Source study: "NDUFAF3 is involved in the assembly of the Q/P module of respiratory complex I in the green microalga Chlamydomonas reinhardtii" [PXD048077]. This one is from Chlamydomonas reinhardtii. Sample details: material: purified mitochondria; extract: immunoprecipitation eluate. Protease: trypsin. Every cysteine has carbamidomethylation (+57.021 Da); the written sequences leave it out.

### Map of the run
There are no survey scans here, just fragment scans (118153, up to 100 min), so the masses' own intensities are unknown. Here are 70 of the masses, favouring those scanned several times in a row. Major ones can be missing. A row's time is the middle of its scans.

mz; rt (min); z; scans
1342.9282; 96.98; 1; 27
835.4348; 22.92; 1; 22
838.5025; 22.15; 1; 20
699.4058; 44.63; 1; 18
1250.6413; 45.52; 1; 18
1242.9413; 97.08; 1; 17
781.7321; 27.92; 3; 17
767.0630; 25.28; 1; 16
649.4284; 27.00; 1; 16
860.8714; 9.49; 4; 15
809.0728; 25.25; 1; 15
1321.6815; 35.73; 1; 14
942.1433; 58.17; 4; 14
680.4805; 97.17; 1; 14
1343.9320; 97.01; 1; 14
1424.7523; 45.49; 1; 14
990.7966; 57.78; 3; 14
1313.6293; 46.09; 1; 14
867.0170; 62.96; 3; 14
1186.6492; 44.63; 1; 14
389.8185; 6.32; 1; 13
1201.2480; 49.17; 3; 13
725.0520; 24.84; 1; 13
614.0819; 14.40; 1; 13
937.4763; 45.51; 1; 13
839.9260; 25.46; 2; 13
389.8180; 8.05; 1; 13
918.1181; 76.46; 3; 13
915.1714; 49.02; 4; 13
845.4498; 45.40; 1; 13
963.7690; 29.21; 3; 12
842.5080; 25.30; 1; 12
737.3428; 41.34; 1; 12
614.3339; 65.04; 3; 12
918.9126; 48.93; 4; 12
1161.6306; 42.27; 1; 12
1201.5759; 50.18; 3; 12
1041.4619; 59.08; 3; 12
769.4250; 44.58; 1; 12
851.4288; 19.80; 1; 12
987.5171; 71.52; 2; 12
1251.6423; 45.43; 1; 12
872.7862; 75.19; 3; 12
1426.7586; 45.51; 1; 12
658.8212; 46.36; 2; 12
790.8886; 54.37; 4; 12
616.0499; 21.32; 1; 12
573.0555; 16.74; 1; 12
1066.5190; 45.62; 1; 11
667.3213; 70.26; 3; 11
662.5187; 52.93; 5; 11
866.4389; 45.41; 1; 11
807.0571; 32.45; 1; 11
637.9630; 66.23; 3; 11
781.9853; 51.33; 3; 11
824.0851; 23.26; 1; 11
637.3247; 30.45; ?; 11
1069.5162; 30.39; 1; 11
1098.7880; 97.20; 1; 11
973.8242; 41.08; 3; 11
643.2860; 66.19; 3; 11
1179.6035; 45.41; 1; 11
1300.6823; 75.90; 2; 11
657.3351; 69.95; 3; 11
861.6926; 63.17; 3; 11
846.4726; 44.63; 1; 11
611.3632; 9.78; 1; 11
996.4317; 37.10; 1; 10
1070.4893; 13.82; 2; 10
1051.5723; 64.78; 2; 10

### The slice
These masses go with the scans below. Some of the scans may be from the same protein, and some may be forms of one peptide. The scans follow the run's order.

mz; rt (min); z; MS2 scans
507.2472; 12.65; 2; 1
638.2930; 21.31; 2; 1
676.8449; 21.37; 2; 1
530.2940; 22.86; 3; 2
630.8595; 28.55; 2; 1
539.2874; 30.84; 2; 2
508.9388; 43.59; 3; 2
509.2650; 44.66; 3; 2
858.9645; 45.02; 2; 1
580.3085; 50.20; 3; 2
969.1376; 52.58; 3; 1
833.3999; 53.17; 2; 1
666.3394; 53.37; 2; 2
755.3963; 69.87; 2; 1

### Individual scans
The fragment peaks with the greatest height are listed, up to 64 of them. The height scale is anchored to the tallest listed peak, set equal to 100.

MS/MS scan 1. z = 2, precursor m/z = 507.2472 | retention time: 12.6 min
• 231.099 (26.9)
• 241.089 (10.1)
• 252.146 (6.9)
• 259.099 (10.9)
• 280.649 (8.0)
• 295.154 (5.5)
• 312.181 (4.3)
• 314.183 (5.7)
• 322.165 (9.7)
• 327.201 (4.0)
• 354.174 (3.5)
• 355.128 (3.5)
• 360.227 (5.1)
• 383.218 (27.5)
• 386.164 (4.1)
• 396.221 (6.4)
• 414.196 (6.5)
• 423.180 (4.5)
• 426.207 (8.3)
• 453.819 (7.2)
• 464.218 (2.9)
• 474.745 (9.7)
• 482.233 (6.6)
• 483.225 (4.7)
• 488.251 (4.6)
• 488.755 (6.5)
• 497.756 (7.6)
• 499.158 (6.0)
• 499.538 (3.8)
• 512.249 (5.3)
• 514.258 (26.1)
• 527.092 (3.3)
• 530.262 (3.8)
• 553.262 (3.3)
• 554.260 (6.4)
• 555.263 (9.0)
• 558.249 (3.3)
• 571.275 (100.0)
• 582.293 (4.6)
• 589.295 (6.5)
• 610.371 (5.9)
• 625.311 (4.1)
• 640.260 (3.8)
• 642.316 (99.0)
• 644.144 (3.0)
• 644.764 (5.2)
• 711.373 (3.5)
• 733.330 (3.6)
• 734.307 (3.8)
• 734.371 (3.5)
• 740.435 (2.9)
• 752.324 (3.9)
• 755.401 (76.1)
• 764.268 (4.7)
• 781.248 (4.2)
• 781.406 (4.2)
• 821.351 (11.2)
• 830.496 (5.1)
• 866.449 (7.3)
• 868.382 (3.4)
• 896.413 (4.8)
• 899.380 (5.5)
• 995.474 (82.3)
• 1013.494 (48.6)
Marked peaks: a2 at 231.099 | y2-NH3 at 295.154 | y2 at 312.181 | y3 at 383.218 | b5-H2O at 482.233 | y4 at 514.258 | y5-NH3 at 554.260 | y5 at 571.275 | y6 at 642.316 | y7 at 755.401 | p at 1013.494
ID: EELAGMAHR (99%)
Source protein: Aspartate aminotransferase (CHLRE_09g387726v5, A8J129)

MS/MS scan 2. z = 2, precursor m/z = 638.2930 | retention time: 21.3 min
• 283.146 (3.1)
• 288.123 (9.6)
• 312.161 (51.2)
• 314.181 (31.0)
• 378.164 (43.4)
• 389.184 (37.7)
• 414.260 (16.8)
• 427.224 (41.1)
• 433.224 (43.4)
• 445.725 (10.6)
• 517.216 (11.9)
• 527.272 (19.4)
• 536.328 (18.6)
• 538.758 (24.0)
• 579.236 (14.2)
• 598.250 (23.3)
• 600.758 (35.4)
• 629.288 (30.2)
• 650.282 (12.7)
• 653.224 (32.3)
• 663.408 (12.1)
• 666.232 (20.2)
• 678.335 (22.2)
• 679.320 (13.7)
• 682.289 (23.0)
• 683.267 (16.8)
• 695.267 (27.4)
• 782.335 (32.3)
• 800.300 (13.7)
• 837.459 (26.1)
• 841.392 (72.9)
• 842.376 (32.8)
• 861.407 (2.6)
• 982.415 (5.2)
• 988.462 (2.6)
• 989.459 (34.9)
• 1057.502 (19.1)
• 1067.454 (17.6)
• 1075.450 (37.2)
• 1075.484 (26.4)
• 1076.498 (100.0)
Marked peaks: b3 at 288.123 | b5 at 598.250 | p-H2O++ at 629.288 | y6 at 678.335 | b6-H2O at 695.267 | b7 at 800.300 | y7 at 841.392 | b9-H2O at 982.415 | y8 at 988.462 | y9-H2O at 1057.502 | y9 at 1075.484
ID: AESFYDSTVEK (99%)
Source protein: Protein-serine/threonine kinase (pdk, Q94EY4)

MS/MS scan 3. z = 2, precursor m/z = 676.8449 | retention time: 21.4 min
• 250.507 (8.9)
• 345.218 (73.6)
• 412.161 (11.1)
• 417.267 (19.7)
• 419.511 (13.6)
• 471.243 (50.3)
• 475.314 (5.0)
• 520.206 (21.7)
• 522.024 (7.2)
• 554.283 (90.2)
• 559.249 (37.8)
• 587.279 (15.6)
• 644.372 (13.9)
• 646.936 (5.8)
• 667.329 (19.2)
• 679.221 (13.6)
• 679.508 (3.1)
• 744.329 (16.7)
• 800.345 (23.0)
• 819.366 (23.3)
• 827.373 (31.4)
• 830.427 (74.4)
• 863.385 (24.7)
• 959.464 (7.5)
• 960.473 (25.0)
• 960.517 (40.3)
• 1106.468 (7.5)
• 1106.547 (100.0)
Marked peaks: y3 at 345.218 | y9-H2O++ at 471.243 | y6 at 644.372 | y8 at 830.427 | y9 at 959.464 | y10 at 1106.547
ID: FVFEGEGNKTPK (90%)
Source protein: Uncharacterized protein (CHLRE_12g511050v5, A8IKR9)

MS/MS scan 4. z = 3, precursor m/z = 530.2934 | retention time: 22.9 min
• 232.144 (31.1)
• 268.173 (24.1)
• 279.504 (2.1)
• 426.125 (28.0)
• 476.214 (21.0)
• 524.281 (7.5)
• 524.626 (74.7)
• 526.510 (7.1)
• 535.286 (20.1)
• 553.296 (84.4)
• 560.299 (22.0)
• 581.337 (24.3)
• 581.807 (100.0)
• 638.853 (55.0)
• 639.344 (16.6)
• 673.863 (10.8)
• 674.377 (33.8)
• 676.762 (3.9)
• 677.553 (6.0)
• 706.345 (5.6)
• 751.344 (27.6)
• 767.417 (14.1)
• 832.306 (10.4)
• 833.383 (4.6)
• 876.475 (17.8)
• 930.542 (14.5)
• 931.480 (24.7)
Marked peaks: y2 at 232.144 | p-H2O+++ at 524.281 | y10++ at 553.296 | b6 at 581.337 | y11++ at 581.807 | y13++ at 673.863 | y7-NH3 at 767.417
ID: ELALGPSHPAIRDGR (90%)
Source protein: Aspartate aminotransferase (CHLRE_09g387726v5, A8J129)

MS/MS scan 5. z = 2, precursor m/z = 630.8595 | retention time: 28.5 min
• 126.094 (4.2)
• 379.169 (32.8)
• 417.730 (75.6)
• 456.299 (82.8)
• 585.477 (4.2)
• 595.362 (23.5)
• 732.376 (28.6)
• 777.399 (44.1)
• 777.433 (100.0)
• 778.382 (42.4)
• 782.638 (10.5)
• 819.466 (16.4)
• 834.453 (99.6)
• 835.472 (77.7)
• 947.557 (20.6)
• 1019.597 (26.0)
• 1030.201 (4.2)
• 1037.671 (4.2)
Marked peaks: internal-GPSH at 379.169 | y8++ at 417.730 | y7 at 777.433 | y8 at 834.453
ID: ELALGPSHPAIR (90%)
Source protein: Aspartate aminotransferase (CHLRE_09g387726v5, A8J129)

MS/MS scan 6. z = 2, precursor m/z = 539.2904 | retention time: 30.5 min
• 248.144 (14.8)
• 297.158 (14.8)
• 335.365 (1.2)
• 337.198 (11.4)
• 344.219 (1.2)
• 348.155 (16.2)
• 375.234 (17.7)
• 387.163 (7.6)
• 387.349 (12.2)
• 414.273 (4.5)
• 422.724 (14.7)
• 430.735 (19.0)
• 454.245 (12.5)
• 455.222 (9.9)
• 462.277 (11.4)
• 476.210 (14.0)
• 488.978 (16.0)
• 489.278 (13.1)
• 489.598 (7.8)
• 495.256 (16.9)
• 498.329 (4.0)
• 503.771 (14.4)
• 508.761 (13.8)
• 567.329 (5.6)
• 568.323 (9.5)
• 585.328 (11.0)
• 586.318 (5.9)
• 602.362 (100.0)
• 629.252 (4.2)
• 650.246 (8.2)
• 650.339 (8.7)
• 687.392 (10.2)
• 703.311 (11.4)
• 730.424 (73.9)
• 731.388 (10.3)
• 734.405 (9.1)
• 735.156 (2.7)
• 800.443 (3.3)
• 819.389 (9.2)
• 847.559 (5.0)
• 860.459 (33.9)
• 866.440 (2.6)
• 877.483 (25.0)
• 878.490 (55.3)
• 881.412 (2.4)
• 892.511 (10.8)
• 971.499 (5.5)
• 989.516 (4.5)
Marked peaks: b3 at 348.155 | y3 at 375.234 | y7-NH3++ at 430.735 | b4 at 476.210 | y4 at 489.278 | y8-NH3++ at 495.256 | y8++ at 503.771 | y5-NH3 at 585.328 | y5 at 602.362 | y6 at 730.424 | y7-NH3 at 860.459 | y7 at 877.483 | y8-NH3 at 989.516
ID: AEFQLNTVR (99%)
Source protein: Protein-serine/threonine kinase (pdk, Q94EY4)

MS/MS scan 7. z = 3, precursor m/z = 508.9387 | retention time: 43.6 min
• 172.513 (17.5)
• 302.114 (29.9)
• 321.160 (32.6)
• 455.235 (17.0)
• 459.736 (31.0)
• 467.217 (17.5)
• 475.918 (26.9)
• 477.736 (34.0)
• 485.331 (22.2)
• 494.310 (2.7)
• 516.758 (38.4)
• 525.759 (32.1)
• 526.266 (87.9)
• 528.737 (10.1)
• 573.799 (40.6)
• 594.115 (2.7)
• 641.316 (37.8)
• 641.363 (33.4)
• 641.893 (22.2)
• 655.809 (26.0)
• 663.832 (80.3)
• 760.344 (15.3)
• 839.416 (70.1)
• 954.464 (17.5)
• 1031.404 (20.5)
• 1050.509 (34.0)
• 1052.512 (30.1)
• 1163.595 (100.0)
Marked peaks: y5++ at 321.160 | y4 at 455.235 | y9-H2O++ at 516.758 | y9++ at 525.759 | y5 at 641.316 | y11++ at 663.832 | y7 at 839.416 | y9 at 1050.509 | y10 at 1163.595
ID: VVYLPNPTWGNHK (99%)
Source protein: Aspartate aminotransferase (CHLRE_09g387726v5, A8J129)

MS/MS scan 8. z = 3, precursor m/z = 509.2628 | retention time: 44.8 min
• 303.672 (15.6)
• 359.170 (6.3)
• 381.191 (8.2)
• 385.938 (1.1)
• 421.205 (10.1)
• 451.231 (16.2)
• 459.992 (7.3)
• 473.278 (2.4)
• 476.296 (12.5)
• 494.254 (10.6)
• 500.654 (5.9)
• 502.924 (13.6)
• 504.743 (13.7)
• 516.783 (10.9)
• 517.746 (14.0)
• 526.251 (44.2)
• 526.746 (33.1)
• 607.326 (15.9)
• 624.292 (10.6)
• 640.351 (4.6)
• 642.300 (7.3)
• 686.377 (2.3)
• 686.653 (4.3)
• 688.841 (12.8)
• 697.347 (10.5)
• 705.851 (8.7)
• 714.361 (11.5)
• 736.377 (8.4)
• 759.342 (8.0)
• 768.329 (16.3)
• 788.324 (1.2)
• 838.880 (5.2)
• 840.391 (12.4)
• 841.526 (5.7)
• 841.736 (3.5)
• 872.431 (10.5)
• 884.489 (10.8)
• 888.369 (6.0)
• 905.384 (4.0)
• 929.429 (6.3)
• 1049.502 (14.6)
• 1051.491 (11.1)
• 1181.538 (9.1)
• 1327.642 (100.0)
Marked peaks: nothing assigned
ID: not identified

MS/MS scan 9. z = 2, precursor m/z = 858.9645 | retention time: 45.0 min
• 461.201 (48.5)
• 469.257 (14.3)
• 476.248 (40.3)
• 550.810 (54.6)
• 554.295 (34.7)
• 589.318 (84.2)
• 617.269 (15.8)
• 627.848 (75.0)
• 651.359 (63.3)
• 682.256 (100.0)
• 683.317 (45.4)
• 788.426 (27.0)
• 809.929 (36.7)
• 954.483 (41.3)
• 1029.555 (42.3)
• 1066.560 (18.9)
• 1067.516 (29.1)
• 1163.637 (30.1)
Marked peaks: y10++ at 550.810 | y5 at 554.295 | y6 at 651.359 | y9 at 1029.555 | b10 at 1066.560 | b11 at 1163.637
ID: VGAEFLAQHLPPGQPR (90%)
Source protein: Aspartate aminotransferase (CHLRE_09g387726v5, A8J129)

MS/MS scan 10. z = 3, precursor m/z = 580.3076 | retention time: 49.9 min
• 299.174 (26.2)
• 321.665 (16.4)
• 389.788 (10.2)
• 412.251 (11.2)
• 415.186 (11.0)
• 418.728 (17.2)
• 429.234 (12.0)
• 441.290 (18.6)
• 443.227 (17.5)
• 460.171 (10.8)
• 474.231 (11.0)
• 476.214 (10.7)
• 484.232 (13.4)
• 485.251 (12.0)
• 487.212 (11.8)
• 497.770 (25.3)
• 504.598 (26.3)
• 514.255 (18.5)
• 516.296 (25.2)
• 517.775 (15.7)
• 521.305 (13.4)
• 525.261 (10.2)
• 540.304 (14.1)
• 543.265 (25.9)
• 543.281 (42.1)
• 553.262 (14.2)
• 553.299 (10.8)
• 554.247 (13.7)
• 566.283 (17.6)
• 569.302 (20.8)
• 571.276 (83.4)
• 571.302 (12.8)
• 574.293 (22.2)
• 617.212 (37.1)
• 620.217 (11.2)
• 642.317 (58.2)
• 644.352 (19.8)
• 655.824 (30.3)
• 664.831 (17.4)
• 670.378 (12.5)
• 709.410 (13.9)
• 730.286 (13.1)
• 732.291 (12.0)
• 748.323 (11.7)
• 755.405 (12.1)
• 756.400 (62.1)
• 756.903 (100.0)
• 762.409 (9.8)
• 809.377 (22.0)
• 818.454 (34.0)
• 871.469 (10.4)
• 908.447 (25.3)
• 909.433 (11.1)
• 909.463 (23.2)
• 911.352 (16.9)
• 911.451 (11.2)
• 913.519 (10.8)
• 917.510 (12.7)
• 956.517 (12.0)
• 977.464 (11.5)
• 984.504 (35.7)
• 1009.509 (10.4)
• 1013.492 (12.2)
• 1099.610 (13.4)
Against scan 1, the neutral mass is about 725.42 Da heavier. The peaks in common include scan 1's y4, y5, y6 and y7.
Marked peaks: b3 at 299.174 | y6++ at 321.665 | b4 at 412.251 | internal-NALW at 485.251 | y4 at 514.255 | b9-H2O++ at 540.304 | y5-NH3 at 554.247 | y5 at 571.276 | y10++ at 571.302 | p-H2O+++ at 574.293 | y6 at 642.317 | y11-NH3++ at 655.824 | b6-NH3 at 709.410 | y7 at 755.405 | y13++ at 756.400 | y13++ 13C at 756.903 | b8 at 984.504 | y9 at 1013.492
ID: LNALWKEELAGMAHR (99%)
Source protein: Aspartate aminotransferase (CHLRE_09g387726v5, A8J129)

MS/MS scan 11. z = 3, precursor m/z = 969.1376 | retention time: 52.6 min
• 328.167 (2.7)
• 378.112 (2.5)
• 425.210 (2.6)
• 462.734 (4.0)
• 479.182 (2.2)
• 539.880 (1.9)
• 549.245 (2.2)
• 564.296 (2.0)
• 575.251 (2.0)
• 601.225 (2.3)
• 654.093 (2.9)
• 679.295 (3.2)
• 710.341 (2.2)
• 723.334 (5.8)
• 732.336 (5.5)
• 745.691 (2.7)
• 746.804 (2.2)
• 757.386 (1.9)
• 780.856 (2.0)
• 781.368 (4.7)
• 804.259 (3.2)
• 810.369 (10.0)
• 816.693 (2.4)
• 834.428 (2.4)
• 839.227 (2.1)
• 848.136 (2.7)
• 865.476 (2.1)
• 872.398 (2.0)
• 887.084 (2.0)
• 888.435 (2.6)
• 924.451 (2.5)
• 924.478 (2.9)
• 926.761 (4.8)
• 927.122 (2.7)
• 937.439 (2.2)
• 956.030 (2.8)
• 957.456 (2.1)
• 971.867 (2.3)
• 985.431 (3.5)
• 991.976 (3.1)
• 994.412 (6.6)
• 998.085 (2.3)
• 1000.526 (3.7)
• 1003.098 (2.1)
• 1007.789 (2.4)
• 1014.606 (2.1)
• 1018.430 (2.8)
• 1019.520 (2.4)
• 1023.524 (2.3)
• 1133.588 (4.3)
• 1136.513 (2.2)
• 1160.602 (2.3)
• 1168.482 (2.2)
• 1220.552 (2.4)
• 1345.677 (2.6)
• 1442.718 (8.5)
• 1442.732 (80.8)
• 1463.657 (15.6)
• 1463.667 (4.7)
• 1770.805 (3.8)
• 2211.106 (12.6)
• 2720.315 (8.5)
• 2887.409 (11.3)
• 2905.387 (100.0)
Marked peaks: y3 at 425.210 | b15-H2O++ at 723.334 | b15++ at 732.336 | y14++ at 757.386 | b16++ at 780.856 | y7 at 810.369 | b20++ at 991.976 | y9-NH3 at 1019.520 | y10 at 1133.588 | b12 at 1136.513 | y12 at 1345.677 | y13 at 1442.732 | b15 at 1463.667 | y25 at 2720.315 | p at 2905.387
ID: AGGPGGSTWEHVQQAPPDPIIGVNDSYR (90%)
Source protein: Aspartate aminotransferase (CHLRE_09g387726v5, A8J129)

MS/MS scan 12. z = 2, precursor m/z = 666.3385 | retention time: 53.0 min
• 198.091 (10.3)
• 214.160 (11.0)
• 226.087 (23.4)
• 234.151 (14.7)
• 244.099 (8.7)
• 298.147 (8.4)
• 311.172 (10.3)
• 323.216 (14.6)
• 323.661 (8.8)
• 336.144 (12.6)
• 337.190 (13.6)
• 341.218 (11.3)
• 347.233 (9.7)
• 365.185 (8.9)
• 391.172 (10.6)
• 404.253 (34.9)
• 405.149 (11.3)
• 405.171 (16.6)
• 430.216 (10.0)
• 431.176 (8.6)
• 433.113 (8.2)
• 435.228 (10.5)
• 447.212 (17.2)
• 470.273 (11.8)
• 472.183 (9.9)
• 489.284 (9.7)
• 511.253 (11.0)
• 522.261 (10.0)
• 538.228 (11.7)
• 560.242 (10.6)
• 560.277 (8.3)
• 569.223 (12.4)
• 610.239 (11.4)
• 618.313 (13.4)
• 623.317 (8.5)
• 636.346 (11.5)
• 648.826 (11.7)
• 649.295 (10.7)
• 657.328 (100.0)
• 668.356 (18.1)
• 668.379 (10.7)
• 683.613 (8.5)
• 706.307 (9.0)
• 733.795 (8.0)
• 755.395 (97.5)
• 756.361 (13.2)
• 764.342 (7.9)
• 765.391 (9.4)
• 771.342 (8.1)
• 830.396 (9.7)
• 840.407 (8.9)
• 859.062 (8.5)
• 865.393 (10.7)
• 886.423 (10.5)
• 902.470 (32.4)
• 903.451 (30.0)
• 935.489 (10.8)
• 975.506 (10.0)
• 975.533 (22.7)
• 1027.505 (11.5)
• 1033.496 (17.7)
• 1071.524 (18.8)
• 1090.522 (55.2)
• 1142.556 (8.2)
Marked peaks: y3 at 347.233 | y4 at 404.253 | b4 at 430.216 | internal-YTGL at 435.228 | p-H2O++ at 657.328 | y6 at 668.356 | y7 at 755.395 | y8 at 902.470 | y9 at 1033.496 | y10 at 1090.522
ID: QIGMFSYTGLSK (99%)
Source protein: Aspartate aminotransferase (CHLRE_09g387726v5, A8J129)

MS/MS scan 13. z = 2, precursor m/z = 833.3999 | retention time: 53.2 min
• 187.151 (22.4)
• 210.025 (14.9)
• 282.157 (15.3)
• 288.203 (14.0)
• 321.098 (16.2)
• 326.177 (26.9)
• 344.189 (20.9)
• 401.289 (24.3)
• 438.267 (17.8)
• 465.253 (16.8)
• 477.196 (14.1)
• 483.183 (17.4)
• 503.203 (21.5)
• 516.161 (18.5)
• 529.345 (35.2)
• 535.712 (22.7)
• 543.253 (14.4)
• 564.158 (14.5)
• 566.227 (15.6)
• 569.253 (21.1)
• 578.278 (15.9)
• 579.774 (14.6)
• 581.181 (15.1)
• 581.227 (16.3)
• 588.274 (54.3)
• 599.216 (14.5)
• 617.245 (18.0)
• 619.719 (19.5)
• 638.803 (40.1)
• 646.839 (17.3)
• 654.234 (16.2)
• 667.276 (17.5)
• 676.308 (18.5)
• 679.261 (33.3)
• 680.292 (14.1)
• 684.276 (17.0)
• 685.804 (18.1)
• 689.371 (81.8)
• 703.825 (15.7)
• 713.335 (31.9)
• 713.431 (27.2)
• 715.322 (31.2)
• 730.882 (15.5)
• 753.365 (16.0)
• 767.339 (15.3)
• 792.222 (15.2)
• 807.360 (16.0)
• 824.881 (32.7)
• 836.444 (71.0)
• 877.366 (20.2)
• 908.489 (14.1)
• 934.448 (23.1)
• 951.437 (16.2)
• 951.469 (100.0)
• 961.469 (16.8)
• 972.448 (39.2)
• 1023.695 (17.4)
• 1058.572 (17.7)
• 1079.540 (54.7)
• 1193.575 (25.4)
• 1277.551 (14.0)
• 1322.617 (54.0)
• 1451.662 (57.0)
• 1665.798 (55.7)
Marked peaks: y2 at 288.203 | b3-H2O at 326.177 | y3 at 401.289 | y4 at 529.345 | b5-H2O at 569.253 | y5 at 689.371 | b6 at 715.322 | p-NH3++ at 824.881 | y6 at 836.444 | y7-NH3 at 934.448 | y7 at 951.469 | y8 at 1079.540 | y9 at 1193.575 | y10 at 1322.617 | y11 at 1451.662 | p at 1665.798
ID: TLEENQDFCQLLR (99%)
Source protein: Protein-serine/threonine kinase (pdk, Q94EY4)

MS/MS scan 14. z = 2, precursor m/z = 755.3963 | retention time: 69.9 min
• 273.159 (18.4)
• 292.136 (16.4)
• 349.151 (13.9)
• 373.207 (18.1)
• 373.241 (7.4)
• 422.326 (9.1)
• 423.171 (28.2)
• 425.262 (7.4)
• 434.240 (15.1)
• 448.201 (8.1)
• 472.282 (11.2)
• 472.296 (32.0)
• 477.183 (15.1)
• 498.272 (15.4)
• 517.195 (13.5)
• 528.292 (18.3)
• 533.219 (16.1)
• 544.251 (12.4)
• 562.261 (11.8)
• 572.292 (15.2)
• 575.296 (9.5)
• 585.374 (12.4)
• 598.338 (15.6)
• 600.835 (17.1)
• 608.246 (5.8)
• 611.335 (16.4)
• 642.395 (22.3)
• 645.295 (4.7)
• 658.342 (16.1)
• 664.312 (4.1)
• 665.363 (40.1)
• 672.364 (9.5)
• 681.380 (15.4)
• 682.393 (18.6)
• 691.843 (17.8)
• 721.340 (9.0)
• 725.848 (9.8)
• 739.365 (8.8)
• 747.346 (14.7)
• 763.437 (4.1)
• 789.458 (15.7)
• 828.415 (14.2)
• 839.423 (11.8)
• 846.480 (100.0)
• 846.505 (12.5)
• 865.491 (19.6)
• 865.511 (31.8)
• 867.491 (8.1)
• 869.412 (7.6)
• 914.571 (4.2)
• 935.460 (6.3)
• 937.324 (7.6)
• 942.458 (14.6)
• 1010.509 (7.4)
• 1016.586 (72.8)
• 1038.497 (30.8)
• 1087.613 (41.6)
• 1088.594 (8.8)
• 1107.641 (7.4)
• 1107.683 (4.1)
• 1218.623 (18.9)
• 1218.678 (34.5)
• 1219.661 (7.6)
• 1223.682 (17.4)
Marked peaks: b3 at 423.171 | y4 at 472.282 | b4-NH3 at 477.183 | b5-H2O at 533.219 | y5 at 585.374 | y12-H2O++ at 600.835 | y6 at 642.395 | b6 at 664.312 | y13-NH3++ at 665.363 | b7 at 721.340 | y7 at 789.458 | y8 at 846.480 | a10 at 1010.509 | y10 at 1016.586 | b10 at 1038.497 | y11 at 1087.613 | y12 at 1218.678
ID: YQMAGLGFGLPLSR (99%)
Source protein: Protein-serine/threonine kinase (pdk, Q94EY4)

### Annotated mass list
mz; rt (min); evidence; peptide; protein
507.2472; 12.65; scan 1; EELAGMAHR; Aspartate aminotransferase (A8J129)
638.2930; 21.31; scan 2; AESFYDSTVEK; pdk
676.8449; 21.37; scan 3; FVFEGEGNKTPK; Uncharacterized protein (A8IKR9)
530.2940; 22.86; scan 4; ELALGPSHPAIRDGR; Aspartate aminotransferase (A8J129)
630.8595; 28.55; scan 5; ELALGPSHPAIR; Aspartate aminotransferase (A8J129)
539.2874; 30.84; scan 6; AEFQLNTVR; pdk
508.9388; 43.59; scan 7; VVYLPNPTWGNHK; Aspartate aminotransferase (A8J129)
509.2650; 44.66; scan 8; unknown; -
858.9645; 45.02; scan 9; VGAEFLAQHLPPGQPR; Aspartate aminotransferase (A8J129)
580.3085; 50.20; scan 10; LNALWKEELAGMAHR; Aspartate aminotransferase (A8J129)
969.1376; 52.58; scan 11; AGGPGGSTWEHVQQAPPDPIIGVNDSYR; Aspartate aminotransferase (A8J129)
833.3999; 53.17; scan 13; TLEENQDFCQLLR; pdk
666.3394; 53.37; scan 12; QIGMFSYTGLSK; Aspartate aminotransferase (A8J129)
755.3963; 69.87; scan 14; YQMAGLGFGLPLSR; pdk

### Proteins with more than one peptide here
- Scans 1, 4, 5, 7, 9, 10, 11 and 12: 8 peptides of Aspartate aminotransferase (CHLRE_09g387726v5, A8J129). These scans cover residues 18-45, 105-119, 134-162, 334-348 and 375-386 of its 433 residues.
- Scans 2, 6, 13 and 14: 4 peptides of Protein-serine/threonine kinase (pdk, Q94EY4). These scans cover residues 38-57, 142-154 and 448-461 of its 512 residues.